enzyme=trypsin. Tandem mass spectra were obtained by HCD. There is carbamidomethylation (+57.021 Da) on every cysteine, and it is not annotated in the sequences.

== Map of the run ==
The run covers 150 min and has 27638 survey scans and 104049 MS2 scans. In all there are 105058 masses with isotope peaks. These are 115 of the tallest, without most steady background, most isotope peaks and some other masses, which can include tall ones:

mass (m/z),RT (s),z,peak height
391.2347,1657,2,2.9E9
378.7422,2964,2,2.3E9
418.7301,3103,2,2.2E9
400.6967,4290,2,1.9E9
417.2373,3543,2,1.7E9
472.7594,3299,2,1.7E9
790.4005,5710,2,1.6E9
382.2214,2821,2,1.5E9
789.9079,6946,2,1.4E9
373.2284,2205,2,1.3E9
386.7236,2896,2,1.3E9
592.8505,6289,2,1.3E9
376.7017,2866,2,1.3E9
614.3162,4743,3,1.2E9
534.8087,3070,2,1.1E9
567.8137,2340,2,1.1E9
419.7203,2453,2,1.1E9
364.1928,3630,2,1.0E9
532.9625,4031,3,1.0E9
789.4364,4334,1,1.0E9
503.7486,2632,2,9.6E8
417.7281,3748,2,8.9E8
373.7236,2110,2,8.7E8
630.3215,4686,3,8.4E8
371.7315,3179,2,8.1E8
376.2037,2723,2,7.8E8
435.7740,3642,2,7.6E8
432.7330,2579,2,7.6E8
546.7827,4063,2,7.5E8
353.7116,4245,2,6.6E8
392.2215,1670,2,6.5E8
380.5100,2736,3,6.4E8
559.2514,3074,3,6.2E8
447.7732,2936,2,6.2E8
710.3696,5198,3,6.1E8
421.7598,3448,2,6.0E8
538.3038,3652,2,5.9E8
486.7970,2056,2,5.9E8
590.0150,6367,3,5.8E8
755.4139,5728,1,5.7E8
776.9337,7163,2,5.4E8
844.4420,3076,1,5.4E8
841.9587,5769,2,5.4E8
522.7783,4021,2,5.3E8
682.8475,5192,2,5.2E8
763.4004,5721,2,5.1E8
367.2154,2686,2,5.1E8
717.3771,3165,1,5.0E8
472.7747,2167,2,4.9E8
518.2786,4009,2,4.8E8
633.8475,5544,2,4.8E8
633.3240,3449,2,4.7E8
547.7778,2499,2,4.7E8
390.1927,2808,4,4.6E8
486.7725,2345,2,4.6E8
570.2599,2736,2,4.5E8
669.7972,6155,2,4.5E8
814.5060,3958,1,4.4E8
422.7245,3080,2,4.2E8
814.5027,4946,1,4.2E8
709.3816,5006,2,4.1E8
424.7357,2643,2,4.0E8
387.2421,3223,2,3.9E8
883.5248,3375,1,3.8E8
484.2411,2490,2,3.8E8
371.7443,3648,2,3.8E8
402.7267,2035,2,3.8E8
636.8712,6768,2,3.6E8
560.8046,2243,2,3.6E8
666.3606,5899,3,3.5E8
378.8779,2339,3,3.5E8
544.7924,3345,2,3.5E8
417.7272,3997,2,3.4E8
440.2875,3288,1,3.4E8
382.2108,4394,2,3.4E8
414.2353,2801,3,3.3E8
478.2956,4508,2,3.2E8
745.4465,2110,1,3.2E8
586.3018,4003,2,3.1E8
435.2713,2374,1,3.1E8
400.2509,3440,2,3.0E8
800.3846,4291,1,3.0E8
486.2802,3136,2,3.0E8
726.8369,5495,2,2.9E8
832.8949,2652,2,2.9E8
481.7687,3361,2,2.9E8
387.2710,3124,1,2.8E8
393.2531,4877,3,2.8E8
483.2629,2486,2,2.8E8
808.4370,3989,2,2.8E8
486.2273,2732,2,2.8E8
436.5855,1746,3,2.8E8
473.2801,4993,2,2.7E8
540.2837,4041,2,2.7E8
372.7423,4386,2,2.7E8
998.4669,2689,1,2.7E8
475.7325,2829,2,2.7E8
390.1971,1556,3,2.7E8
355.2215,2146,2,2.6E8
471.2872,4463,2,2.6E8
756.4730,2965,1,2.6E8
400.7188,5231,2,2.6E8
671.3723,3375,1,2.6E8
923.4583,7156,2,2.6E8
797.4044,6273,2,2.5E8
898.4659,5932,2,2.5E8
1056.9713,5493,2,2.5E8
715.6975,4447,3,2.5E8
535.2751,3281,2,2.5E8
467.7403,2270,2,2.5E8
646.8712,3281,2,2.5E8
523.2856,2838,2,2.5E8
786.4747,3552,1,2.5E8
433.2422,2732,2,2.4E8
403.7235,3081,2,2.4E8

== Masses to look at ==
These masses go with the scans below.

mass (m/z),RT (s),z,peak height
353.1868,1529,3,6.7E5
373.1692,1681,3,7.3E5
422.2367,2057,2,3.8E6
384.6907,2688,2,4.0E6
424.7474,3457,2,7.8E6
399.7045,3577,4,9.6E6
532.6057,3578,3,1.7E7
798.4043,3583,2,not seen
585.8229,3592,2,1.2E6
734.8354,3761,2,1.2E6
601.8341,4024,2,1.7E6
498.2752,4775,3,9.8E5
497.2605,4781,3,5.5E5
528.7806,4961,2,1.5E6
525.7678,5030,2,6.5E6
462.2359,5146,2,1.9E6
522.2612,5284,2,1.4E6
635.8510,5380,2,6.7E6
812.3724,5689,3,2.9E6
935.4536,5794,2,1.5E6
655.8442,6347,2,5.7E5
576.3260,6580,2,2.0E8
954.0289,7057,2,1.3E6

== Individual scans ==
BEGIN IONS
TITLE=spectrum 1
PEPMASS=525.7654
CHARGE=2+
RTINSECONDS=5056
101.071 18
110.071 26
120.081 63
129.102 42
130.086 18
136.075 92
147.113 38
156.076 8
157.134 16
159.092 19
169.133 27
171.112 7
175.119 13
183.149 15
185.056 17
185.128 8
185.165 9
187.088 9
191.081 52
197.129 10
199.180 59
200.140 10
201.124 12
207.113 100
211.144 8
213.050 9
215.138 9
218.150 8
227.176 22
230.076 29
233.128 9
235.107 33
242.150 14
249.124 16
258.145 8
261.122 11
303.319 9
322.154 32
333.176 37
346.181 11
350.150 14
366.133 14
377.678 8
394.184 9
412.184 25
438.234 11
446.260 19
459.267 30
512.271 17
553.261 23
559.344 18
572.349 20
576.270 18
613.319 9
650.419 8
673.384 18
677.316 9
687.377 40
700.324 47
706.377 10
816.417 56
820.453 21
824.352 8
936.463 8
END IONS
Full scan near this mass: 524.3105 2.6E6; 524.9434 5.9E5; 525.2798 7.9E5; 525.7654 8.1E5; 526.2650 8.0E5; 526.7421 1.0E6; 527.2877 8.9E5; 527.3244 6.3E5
Proposed sequence: SFEDIINGR
Estimated probability: 95%
Assigned peaks: immonium F at 120.081, y1 at 175.119, a2 at 207.113, b2 at 235.107, y3 at 346.181, y4 at 459.267, y5 at 572.349, y6 at 687.377, y7 at 816.417
Looks chimeric with: DNFNLLGEK (2+), giving y1 at 147.113, b2 at 230.076, y3 at 333.176, y4 at 446.260, y5 at 559.344, y6 at 673.384, y7 at 820.453

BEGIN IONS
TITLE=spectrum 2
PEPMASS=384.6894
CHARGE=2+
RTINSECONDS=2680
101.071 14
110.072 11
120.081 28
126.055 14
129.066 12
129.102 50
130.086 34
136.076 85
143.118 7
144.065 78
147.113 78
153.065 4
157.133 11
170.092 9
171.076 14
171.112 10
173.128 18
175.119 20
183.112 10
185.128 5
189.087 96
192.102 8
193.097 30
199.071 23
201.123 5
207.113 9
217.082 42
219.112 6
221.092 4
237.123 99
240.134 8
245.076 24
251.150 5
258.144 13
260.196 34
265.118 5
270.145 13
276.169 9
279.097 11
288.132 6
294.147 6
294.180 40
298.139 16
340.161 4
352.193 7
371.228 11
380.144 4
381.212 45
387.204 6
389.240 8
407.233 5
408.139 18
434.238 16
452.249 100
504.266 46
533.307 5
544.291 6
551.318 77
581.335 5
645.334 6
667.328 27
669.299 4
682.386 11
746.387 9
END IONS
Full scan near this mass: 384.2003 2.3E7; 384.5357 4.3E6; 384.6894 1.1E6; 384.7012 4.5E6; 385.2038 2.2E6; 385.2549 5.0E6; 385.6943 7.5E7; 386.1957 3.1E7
Proposed sequence: TVGGCFK
Estimated probability: 65%
Assigned peaks: immonium F at 120.081, y1-H2O at 129.102, y1-NH3 at 130.086, y1 at 147.113, a2 at 173.128, b2-H2O at 183.112, b2 at 201.123, b3-H2O at 240.134, b3 at 258.144, y2-H2O at 276.169, y2 at 294.180, y6 at 667.328

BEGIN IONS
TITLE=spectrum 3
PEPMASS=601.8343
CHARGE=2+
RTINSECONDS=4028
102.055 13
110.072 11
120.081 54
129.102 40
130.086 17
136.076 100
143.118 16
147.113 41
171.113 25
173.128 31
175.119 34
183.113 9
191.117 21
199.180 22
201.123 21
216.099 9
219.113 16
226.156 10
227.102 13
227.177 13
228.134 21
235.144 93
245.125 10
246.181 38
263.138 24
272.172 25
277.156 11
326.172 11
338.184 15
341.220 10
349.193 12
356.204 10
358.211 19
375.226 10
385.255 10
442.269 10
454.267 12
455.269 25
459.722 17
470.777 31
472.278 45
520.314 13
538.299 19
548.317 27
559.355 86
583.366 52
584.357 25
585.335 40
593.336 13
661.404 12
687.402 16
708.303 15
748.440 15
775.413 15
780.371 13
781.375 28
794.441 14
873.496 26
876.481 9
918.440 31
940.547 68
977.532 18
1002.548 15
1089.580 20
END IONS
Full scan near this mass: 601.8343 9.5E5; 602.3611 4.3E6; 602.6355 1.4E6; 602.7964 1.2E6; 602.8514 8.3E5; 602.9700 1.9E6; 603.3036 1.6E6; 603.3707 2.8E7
Proposed sequence: LSESANELIVK
Estimated probability: 99%
Assigned peaks: immonium E at 102.055, y1-H2O at 129.102, y1-NH3 at 130.086, y1 at 147.113, a2 at 173.128, b2-H2O at 183.113, b2 at 201.123, y2 at 246.181, y8 at 873.496, y9 at 1002.548, y10 at 1089.580

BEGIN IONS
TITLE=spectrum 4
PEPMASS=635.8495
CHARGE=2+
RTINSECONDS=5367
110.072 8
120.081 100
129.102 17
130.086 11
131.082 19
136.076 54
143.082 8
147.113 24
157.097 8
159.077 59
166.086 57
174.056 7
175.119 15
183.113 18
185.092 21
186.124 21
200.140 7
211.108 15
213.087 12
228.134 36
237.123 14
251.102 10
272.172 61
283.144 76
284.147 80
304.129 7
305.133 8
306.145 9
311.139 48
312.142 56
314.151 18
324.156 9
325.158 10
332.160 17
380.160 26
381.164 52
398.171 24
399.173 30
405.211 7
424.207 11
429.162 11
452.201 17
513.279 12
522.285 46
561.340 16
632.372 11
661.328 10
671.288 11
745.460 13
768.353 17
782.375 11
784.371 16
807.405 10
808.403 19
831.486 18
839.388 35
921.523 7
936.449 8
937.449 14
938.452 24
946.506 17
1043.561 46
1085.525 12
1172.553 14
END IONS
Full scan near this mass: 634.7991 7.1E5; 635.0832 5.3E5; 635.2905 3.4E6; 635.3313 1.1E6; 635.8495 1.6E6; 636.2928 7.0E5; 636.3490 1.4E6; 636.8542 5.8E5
Proposed sequence: LNPDTDLELIK
Estimated probability: 90%
Assigned peaks: y1-H2O at 129.102, y1-NH3 at 130.086, y1 at 147.113, a2 at 200.140, b2-NH3 at 211.108, b2 at 228.134, y9-H2O²⁺ at 513.279, y9²⁺ at 522.285, y7 at 831.486, y8 at 946.506, y9 at 1043.561

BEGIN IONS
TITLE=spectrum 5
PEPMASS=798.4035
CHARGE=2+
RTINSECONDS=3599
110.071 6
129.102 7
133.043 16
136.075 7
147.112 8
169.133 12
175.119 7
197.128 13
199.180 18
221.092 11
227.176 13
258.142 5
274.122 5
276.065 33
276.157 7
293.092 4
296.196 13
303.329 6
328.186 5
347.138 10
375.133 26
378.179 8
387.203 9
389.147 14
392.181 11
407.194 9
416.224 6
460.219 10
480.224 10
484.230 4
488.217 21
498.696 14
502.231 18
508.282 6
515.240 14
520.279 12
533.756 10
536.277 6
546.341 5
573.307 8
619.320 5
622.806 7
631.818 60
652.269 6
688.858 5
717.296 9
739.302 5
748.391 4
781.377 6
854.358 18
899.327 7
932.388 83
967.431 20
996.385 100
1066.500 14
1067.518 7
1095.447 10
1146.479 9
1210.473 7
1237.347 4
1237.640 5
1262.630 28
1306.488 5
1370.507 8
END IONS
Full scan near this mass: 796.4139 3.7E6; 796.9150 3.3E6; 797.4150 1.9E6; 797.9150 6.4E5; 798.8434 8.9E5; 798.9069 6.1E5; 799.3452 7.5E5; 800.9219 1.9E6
Proposed sequence: YGIPVVLHSDHCAK
Estimated probability: 99%
Assigned peaks: immonium H at 110.071, y1-H2O at 129.102, immonium C(cam) at 133.043, immonium Y at 136.075, y1 at 147.112, b2 at 221.092, internal-PVV at 296.196, y3 at 378.179, y8²⁺ at 484.230, y4 at 515.240, y9²⁺ at 533.756, internal-PVVLH at 546.341, y11-H2O²⁺ at 622.806, y11²⁺ at 631.818, y6 at 717.296, y7 at 854.358, y8 at 967.431, y9 at 1066.500, y11 at 1262.630

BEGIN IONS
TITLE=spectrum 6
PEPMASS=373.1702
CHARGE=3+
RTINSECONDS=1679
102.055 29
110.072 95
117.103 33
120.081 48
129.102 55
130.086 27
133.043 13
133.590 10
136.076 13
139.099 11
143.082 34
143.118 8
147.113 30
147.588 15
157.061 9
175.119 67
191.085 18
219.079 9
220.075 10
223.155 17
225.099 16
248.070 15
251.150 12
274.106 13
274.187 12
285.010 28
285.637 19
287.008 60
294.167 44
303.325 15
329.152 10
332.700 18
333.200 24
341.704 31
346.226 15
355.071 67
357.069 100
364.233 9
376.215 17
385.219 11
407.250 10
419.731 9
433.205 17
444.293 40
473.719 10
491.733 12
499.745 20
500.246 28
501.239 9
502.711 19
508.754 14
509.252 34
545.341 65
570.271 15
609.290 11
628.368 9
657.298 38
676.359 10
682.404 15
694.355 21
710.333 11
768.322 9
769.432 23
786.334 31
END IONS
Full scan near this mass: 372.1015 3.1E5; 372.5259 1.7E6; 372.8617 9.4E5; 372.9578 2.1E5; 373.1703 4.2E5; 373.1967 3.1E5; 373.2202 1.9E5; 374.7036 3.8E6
Proposed sequence: LSMESHEER
Estimated probability: 99%
Assigned peaks: immonium E at 102.055, immonium H at 110.072, y1 at 175.119, y4²⁺ at 285.637, y5²⁺ at 329.152, y3 at 433.205, y8²⁺ at 502.711, y4 at 570.271, y5 at 657.298, y6-H2O at 768.322, y6 at 786.334

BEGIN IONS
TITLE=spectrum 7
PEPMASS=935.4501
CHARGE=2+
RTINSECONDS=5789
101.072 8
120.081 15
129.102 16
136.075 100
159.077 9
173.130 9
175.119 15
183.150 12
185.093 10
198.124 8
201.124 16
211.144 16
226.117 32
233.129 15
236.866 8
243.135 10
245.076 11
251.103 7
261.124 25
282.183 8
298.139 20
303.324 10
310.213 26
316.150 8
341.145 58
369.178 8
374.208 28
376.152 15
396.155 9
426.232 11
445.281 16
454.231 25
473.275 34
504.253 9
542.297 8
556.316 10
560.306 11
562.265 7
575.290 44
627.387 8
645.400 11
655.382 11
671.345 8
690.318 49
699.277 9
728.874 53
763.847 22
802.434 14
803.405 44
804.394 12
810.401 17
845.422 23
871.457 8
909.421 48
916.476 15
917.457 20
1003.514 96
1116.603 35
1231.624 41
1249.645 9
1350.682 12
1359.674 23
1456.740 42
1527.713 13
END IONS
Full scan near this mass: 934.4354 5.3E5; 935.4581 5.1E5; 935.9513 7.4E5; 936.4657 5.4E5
Proposed sequence: YSYPQDISLLDASNQR
Estimated probability: 99%
Assigned peaks: immonium Q at 101.072, immonium Y at 136.075, internal-AS at 159.077, internal-IS-CO at 173.130, y1 at 175.119, internal-PQ-CO at 198.124, internal-IS at 201.124, internal-PQ at 226.117, internal-YP-CO at 233.129, b2 at 251.103, internal-YP at 261.124, internal-DIS-H2O at 298.139, internal-DIS at 316.150, internal-PQD at 341.145, b3-H2O at 396.155, internal-PQDI at 454.231, y4 at 504.253, y5 at 575.290, y12-H2O²⁺ at 671.345, y6 at 690.318, y13²⁺ at 728.874, y7 at 803.405, y14²⁺ at 810.401, y8 at 916.476, y9 at 1003.514, y10 at 1116.603, y11 at 1231.624, y12 at 1359.674, y13 at 1456.740

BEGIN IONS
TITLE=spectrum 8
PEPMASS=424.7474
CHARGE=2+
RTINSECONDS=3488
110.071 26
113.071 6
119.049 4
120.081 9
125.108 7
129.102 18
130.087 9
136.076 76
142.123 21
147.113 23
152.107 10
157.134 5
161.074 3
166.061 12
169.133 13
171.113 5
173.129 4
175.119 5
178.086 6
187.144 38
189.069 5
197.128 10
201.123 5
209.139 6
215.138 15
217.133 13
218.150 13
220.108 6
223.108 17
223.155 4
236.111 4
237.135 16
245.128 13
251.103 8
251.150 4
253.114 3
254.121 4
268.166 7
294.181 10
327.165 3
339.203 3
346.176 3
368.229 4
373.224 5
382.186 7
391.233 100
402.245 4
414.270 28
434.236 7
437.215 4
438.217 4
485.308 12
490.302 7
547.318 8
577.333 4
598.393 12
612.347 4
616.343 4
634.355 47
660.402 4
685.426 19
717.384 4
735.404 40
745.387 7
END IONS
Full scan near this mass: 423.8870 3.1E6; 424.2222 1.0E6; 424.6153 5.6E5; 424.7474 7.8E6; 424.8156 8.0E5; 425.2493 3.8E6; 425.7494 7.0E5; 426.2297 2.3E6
Proposed sequence: LTGSVPFK
Estimated probability: 99%
Assigned peaks: immonium F at 120.081, y1-H2O at 129.102, y1-NH3 at 130.087, y1 at 147.113, a2 at 187.144, b2-H2O at 197.128, b2 at 215.138, y2 at 294.181, y3-H2O at 373.224, y3 at 391.233, y4 at 490.302, y5 at 577.333, y6-H2O at 616.343, y6 at 634.355, y7 at 735.404

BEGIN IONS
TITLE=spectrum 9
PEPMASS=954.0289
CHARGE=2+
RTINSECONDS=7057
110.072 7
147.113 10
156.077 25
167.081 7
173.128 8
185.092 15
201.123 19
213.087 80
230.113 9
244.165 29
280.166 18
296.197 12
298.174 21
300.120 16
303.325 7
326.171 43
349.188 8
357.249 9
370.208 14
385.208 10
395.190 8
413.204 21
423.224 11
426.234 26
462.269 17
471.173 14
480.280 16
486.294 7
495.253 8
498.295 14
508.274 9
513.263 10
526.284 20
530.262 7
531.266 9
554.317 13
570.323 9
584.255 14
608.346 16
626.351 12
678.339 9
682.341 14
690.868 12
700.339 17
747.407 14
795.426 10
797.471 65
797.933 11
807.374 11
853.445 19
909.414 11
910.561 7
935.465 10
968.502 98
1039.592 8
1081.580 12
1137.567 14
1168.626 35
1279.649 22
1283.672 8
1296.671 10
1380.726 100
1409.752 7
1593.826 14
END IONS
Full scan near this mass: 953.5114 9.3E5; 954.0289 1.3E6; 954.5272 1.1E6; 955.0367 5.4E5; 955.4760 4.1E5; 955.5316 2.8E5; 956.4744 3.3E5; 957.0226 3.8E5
Proposed sequence: ISLPSIQSLPTAETVTIH
Estimated probability: 99%
Assigned peaks: immonium H at 110.072, y1 at 156.077, a2 at 173.128, b2 at 201.123, internal-SLP-H2O at 280.166, b3-H2O at 296.197, internal-SLP at 298.174, y3 at 370.208, internal-SLPS at 385.208, internal-PSIQ at 426.234, b5-H2O at 480.280, b5 at 498.295, internal-PSIQS at 513.263, y5 at 570.323, internal-PSIQSL at 626.351, y8-H2O at 853.445, y9 at 968.502, y10 at 1081.580, y11 at 1168.626, y12-NH3 at 1279.649, y12 at 1296.671, y13 at 1409.752, y15 at 1593.826

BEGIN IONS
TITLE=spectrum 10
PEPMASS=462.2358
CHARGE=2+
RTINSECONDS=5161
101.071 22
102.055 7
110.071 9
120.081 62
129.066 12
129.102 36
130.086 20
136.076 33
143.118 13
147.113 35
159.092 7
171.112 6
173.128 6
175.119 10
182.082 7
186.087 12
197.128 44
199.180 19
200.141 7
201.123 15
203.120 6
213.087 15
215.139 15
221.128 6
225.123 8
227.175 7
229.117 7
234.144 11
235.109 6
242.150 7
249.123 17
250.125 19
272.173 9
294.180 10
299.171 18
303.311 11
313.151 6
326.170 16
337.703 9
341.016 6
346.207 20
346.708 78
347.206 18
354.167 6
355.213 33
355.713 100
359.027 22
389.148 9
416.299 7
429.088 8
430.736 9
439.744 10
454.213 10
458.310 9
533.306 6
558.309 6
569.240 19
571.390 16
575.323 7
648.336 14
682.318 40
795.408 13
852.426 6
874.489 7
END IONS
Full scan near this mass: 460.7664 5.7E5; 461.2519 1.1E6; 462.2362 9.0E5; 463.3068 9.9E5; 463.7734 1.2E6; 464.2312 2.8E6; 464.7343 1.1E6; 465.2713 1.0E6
Proposed sequence: AGILDCFK
Estimated probability: 99%
Assigned peaks: a2 at 101.071, immonium F at 120.081, b2 at 129.066, y1-H2O at 129.102, y1-NH3 at 130.086, y1 at 147.113, b3 at 242.150, y2 at 294.180, internal-LDC at 389.148, y3 at 454.213, y4 at 569.240, y5 at 682.318, y6 at 795.408, y7 at 852.426

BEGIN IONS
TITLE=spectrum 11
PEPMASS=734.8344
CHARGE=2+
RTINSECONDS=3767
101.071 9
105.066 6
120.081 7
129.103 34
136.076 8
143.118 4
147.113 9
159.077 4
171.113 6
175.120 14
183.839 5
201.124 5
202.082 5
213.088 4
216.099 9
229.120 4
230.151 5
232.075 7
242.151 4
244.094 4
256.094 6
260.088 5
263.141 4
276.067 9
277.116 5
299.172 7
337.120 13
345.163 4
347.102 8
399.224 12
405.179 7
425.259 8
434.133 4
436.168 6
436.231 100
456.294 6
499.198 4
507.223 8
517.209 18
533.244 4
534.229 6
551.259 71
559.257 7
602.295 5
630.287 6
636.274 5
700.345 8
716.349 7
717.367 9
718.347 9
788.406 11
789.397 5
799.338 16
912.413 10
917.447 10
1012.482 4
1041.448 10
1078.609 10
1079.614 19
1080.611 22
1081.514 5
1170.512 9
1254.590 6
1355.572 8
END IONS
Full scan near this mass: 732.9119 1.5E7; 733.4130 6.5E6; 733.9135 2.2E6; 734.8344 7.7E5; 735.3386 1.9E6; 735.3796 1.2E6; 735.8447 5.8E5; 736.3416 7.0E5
Proposed sequence: IGQEELYEACEK
Estimated probability: 90%
Assigned peaks: immonium Q at 101.071, y1-H2O at 129.103, immonium Y at 136.076, a2 at 143.118, y1 at 147.113, b2 at 171.113, b3 at 299.172, y4 at 507.223, y5 at 636.274, y6 at 799.338, y7 at 912.413, y8 at 1041.448, y9 at 1170.512, y11 at 1355.572

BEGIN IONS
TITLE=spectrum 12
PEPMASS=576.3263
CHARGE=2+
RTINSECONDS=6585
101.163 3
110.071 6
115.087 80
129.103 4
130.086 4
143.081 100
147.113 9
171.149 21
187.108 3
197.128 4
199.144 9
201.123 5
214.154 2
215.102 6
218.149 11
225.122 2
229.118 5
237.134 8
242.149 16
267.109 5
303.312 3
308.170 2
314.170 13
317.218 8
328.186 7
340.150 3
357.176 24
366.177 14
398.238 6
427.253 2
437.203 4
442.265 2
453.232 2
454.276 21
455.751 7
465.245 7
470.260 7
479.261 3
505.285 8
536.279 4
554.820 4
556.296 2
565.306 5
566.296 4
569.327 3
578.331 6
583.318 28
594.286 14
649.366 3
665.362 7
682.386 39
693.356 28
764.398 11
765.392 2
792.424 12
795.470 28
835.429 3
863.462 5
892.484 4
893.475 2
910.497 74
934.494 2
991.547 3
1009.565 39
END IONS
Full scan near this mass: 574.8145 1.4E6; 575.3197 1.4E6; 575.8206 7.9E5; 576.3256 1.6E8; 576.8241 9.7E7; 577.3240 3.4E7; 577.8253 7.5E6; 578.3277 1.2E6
Proposed sequence: EINLVDAHLK
Estimated probability: 75%
Assigned peaks: immonium H at 110.071, y1-H2O at 129.103, y1-NH3 at 130.086, y1 at 147.113, b2-H2O at 225.122, internal-LVD at 328.186, b3-NH3 at 340.150, b3 at 357.176, y7²⁺ at 398.238, a4 at 442.265, b4-NH3 at 453.232, b4 at 470.260, y5-H2O at 565.306, y5-NH3 at 566.296, b5 at 569.327, y5 at 583.318, y6-NH3 at 665.362, y6 at 682.386, y7 at 795.470, y8-NH3 at 892.484

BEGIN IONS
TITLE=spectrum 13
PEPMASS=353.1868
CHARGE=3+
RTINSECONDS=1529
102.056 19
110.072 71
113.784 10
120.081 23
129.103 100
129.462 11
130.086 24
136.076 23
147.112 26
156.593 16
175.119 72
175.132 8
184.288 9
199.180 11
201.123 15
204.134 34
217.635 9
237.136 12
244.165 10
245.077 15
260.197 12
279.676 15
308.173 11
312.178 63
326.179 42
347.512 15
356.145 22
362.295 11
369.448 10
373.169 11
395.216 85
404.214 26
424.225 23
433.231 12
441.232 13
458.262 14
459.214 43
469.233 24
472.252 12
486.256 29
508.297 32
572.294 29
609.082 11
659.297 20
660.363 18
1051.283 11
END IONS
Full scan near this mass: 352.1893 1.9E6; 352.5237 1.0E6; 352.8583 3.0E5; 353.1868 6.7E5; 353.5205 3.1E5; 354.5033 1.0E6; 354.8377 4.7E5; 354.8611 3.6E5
Proposed sequence: KEDILM[Oxidation]HR
Estimated probability: 99%
Assigned peaks: immonium E at 102.056, immonium H at 110.072, y2²⁺ at 156.593, y1 at 175.119, y2 at 312.178, precursor-NH3³⁺ at 347.512, b3-NH3 at 356.145, b3 at 373.169, y3-CH4SO at 395.216, a4 at 458.262, y3 at 459.214, b4-NH3 at 469.233, b4 at 486.256, y4-CH4SO at 508.297, y4 at 572.294

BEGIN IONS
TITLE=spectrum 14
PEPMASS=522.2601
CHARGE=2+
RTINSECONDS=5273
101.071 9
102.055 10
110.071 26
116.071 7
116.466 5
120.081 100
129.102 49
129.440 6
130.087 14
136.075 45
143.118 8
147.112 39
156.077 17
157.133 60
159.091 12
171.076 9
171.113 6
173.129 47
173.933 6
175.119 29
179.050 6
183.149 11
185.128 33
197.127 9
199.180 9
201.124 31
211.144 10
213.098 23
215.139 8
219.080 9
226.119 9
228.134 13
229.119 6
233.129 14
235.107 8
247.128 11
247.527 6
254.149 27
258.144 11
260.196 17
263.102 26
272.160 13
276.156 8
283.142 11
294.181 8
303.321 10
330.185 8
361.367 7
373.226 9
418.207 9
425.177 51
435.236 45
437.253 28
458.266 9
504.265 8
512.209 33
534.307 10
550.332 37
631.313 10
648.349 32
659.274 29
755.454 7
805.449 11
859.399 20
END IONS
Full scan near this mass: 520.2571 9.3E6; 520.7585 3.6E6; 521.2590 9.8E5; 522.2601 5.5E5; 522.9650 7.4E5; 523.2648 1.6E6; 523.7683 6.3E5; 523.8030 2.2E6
Proposed sequence: ALSIFSPDGH
Estimated probability: 99%
Assigned peaks: immonium H at 110.071, immonium F at 120.081, y1 at 156.077, a2 at 157.133, b2 at 185.128, y2 at 213.098, b3-H2O at 254.149, b3 at 272.160, y4 at 425.177, y5 at 512.209, y6 at 659.274, y8 at 859.399

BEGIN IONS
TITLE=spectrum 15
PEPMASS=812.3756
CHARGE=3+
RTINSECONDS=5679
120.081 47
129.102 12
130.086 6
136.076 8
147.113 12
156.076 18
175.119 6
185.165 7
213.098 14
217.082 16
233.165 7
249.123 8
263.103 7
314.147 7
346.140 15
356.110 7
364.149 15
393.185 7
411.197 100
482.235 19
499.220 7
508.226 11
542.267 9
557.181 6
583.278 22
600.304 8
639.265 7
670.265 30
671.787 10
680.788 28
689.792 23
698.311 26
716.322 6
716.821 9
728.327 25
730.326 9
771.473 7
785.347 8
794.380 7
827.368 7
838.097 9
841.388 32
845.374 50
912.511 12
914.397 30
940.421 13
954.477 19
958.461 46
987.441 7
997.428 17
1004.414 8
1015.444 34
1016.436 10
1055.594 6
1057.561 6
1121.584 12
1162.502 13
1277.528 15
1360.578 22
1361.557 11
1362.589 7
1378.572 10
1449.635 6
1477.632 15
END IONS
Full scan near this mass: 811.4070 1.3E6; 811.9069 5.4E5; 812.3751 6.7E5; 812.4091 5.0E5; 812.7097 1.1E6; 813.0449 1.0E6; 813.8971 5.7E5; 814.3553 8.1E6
Proposed sequence: RQEQGEGETFDTVIFDTAPTGH
Estimated probability: 99%
Assigned peaks: immonium F at 120.081, y1 at 156.076, y2 at 213.098, internal-DT at 217.082, internal-TF at 249.123, internal-FD at 263.103, y3 at 314.147, internal-TFD-H2O at 346.140, internal-TFD at 364.149, b7²⁺ at 393.185, y4 at 411.197, y5 at 482.235, b9-H2O²⁺ at 499.220, b9²⁺ at 508.226, b4 at 542.267, y6 at 583.278, b11²⁺ at 639.265, b12-H2O²⁺ at 680.788, b12²⁺ at 689.792, y7 at 698.311, b6 at 728.327, b13-H2O²⁺ at 730.326, b7 at 785.347, y8-H2O at 827.368, y8 at 845.374, b8 at 914.397, y9 at 958.461, a9 at 987.441, b9-H2O at 997.428, b9 at 1015.444, b10 at 1162.502, b11 at 1277.528, b12-H2O at 1360.578, b12-NH3 at 1361.557, b12 at 1378.572, b13 at 1477.632

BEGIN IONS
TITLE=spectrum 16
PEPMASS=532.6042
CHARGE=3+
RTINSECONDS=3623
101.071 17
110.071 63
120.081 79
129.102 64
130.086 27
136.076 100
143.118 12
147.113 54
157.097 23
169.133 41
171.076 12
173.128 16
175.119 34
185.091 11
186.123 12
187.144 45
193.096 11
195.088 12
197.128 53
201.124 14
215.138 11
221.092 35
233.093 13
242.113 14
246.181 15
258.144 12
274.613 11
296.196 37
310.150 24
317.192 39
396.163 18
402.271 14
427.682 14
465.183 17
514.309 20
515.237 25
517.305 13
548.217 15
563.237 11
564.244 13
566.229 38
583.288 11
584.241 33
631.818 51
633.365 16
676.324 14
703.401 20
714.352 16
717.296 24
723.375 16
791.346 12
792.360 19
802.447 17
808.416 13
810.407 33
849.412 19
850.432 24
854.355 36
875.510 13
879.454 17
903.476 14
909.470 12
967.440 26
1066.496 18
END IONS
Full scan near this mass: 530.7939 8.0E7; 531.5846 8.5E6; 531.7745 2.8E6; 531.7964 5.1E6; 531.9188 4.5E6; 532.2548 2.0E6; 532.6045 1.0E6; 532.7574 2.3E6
The same neutral mass as scan 5, in a different charge state and at about the same time. Shared peaks include scan 5's b2, y1, y4, y6, y7, y8, y9 and y11²⁺.
Proposed sequence: YGIPVVLHSDHCAK
Estimated probability: 99%
Assigned peaks: immonium H at 110.071, y1-H2O at 129.102, y1-NH3 at 130.086, immonium Y at 136.076, y1 at 147.113, a2 at 193.096, y2-NH3 at 201.124, b2 at 221.092, internal-PVV at 296.196, y7²⁺ at 427.682, y4 at 515.237, y10²⁺ at 583.288, y11²⁺ at 631.818, y6 at 717.296, y7 at 854.355, y8 at 967.440, y9 at 1066.496

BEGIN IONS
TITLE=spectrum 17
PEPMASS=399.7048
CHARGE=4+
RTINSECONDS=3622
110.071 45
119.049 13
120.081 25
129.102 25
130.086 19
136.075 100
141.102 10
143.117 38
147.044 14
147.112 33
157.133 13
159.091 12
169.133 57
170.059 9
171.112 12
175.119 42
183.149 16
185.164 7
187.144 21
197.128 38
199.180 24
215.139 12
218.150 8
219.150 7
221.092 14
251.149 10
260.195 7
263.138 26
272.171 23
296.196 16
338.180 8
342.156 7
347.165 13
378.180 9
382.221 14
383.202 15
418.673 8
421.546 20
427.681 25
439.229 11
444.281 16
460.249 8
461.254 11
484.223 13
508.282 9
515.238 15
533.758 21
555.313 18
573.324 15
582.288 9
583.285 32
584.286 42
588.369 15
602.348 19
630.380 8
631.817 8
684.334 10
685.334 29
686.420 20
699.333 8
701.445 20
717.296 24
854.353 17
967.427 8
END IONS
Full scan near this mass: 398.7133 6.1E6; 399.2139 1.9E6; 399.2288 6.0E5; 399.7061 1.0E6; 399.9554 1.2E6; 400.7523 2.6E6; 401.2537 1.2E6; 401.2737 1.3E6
The same neutral mass as scan 16, at another charge and at about the same time. Recurring here: scan 16's y1, y4, y6, y7, y7²⁺, y8, y10²⁺ and y11²⁺.
Proposed sequence: YGIPVVLHSDHCAK
Estimated probability: 99%
Assigned peaks: immonium H at 110.071, y1-H2O at 129.102, y1-NH3 at 130.086, immonium Y at 136.075, y1 at 147.112, y2 at 218.150, b2 at 221.092, internal-PVV at 296.196, internal-LHS at 338.180, y3 at 378.180, y7-H2O²⁺ at 418.673, y11³⁺ at 421.546, y7²⁺ at 427.681, y8²⁺ at 484.223, y4 at 515.238, y9²⁺ at 533.758, y10²⁺ at 583.285, y11²⁺ at 631.817, y6 at 717.296, y7 at 854.353, y8 at 967.427

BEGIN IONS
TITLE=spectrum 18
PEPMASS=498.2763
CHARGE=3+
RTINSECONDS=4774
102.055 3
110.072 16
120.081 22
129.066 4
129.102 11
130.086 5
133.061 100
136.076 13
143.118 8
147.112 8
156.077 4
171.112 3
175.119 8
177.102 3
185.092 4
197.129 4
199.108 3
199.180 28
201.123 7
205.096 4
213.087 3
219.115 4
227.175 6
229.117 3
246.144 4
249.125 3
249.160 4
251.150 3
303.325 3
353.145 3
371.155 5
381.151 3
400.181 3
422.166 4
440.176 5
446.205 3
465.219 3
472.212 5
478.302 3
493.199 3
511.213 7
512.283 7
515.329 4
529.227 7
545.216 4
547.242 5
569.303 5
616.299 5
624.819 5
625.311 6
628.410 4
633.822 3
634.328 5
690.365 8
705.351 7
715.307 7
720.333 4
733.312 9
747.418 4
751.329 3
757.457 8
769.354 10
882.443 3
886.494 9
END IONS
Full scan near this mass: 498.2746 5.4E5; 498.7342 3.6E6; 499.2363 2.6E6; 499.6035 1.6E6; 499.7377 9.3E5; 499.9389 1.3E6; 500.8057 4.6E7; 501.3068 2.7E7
Proposed sequence: LLENHEELNLLR
Estimated probability: 99%
Assigned peaks: immonium E at 102.055, immonium H at 110.072, y1 at 175.119, a2 at 199.180, b2 at 227.175, internal-ENH at 381.151, y8²⁺ at 512.283, y4 at 515.329, y9²⁺ at 569.303, y10-H2O²⁺ at 624.819, y10-NH3²⁺ at 625.311, y5 at 628.410, y10²⁺ at 633.822, y11²⁺ at 690.365, y6 at 757.457, y7 at 886.494

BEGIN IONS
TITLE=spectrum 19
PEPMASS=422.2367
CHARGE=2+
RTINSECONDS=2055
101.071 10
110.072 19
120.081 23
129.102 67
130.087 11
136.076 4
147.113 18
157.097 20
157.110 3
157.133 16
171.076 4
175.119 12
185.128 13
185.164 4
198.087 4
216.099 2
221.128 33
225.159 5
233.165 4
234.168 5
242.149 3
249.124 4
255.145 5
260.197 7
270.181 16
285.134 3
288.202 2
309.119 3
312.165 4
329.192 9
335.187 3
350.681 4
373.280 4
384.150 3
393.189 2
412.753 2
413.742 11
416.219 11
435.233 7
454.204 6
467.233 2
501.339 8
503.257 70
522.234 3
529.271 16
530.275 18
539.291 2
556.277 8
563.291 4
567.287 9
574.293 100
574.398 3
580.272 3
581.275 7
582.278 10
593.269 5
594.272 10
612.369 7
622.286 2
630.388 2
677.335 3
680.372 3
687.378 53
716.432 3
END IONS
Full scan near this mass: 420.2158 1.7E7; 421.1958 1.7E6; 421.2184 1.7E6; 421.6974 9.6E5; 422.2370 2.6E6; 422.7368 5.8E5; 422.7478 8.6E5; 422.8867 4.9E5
Proposed sequence: GVIASSGPR
Estimated probability: 99%
Assigned peaks: a2 at 129.102, b2 at 157.097, y1-H2O at 157.110, internal-IA-CO at 157.133, y1 at 175.119, internal-IA at 185.128, y2-NH3 at 255.145, b3 at 270.181, y3-NH3 at 312.165, y3 at 329.192, y7-H2O²⁺ at 335.187, y5 at 503.257, y6-H2O at 556.277, y6 at 574.293, y7 at 687.378

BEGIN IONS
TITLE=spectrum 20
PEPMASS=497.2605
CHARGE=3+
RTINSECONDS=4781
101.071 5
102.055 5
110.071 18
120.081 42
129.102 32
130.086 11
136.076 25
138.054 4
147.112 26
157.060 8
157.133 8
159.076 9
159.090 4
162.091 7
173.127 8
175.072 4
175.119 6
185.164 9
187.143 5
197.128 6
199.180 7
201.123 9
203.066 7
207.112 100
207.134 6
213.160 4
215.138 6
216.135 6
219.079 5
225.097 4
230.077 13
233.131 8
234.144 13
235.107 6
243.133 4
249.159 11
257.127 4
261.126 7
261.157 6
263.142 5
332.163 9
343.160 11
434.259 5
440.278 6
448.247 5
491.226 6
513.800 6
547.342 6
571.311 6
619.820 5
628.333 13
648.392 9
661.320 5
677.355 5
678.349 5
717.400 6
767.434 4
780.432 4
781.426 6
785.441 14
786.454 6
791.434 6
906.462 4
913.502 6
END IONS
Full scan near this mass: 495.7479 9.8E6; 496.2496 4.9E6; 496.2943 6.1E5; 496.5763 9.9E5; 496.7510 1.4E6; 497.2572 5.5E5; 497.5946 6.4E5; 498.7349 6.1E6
Proposed sequence: SFNDLQHTLSLSK
Estimated probability: 99%
Assigned peaks: immonium Q at 101.071, immonium H at 110.071, immonium F at 120.081, y1-H2O at 129.102, y1-NH3 at 130.086, y1 at 147.112, internal-LS-CO at 173.127, internal-TL-CO at 187.143, internal-TL-H2O at 197.128, internal-LS at 201.123, a2 at 207.112, internal-TL at 215.138, y2-H2O at 216.135, internal-ND at 230.077, y2 at 234.144, b2 at 235.107, internal-NDL at 343.160, y4 at 434.259, y8-H2O²⁺ at 448.247, y9²⁺ at 513.800, y5 at 547.342, y10²⁺ at 571.311, y11²⁺ at 628.333, y6 at 648.392, y7-H2O at 767.434, y7 at 785.441, y8 at 913.502

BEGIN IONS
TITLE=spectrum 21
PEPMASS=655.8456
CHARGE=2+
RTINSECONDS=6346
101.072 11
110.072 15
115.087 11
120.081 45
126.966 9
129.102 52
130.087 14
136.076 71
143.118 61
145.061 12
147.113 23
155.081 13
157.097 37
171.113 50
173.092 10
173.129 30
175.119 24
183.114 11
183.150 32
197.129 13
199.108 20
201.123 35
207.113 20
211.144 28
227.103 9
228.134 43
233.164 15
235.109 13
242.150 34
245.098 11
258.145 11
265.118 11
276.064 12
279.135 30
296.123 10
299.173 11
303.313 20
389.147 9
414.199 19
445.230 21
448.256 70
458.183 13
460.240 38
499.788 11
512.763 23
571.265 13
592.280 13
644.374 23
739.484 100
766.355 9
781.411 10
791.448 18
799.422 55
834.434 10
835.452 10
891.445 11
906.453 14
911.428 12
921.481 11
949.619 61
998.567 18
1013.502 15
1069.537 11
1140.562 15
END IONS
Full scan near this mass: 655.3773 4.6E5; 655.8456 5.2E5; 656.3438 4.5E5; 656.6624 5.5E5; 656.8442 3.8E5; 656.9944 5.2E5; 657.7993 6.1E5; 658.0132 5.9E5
Proposed sequence: AVAYDFPVPGFK
Estimated probability: 99%
Assigned peaks: immonium F at 120.081, y1-H2O at 129.102, y1-NH3 at 130.087, immonium Y at 136.076, a2 at 143.118, y1 at 147.113, b2 at 171.113, b3 at 242.150, y8-NH3²⁺ at 445.230, y4 at 448.256, y6 at 644.374, y7 at 791.448, y9 at 1069.537

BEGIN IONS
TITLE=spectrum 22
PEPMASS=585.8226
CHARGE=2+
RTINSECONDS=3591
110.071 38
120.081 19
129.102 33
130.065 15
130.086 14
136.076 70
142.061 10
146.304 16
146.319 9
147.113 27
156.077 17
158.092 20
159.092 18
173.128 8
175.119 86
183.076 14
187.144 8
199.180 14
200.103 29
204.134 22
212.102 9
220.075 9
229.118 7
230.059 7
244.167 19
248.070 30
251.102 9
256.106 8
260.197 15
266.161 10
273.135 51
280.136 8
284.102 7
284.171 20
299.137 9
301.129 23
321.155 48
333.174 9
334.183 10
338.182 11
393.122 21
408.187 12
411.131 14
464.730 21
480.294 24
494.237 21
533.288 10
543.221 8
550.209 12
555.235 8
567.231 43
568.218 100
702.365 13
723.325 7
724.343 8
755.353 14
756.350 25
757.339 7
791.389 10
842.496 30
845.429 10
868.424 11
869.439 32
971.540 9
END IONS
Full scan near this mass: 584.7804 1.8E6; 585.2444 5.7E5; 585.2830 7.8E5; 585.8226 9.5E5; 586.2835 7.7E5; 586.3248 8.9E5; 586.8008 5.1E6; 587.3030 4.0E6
Proposed sequence: AQEPLVTVADK
Estimated probability: 90%
Assigned peaks: y1-H2O at 129.102, y1-NH3 at 130.086, y1 at 147.113, b2-NH3 at 183.076, b2 at 200.103, y3 at 333.174, b4-H2O at 408.187, y5 at 533.288, y8 at 842.496, y9 at 971.540

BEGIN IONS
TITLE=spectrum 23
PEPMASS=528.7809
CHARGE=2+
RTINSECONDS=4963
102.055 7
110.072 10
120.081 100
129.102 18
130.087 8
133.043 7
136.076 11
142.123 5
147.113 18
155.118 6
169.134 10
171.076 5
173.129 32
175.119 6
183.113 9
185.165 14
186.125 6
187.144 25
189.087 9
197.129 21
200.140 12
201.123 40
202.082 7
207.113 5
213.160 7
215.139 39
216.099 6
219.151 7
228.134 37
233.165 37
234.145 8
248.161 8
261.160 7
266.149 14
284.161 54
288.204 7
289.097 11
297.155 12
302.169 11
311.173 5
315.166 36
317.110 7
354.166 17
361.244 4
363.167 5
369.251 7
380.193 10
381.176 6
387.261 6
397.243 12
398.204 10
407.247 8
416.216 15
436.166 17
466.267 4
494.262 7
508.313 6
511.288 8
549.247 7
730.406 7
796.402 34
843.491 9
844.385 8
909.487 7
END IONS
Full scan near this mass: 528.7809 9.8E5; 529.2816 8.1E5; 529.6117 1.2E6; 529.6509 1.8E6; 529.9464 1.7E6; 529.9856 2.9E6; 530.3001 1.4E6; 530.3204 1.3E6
Proposed sequence: FLCQFITK
Estimated probability: 99%
Assigned peaks: immonium F at 120.081, y1-H2O at 129.102, y1-NH3 at 130.087, immonium C(cam) at 133.043, y1 at 147.113, a2 at 233.165, y2 at 248.161, b2 at 261.160, y3 at 361.244, internal-CQF at 436.166, y4 at 508.313, b4 at 549.247, y6 at 796.402, y7 at 909.487

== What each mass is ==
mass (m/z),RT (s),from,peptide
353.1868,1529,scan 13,KEDILM[Oxidation]HR
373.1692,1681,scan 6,LSMESHEER
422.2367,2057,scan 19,GVIASSGPR
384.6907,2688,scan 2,TVGGCFK (uncertain)
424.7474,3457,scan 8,LTGSVPFK
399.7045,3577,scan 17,YGIPVVLHSDHCAK
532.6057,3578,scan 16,YGIPVVLHSDHCAK
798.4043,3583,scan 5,YGIPVVLHSDHCAK
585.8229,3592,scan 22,AQEPLVTVADK
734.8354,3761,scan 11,IGQEELYEACEK
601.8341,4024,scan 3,LSESANELIVK
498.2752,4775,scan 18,LLENHEELNLLR
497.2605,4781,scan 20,SFNDLQHTLSLSK
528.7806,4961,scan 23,FLCQFITK
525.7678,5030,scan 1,SFEDIINGR
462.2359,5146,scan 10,AGILDCFK
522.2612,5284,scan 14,ALSIFSPDGH
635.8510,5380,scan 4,LNPDTDLELIK
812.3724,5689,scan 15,RQEQGEGETFDTVIFDTAPTGH
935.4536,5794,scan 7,YSYPQDISLLDASNQR
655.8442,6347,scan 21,AVAYDFPVPGFK
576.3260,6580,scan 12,EINLVDAHLK (uncertain)
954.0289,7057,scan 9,ISLPSIQSLPTAETVTIH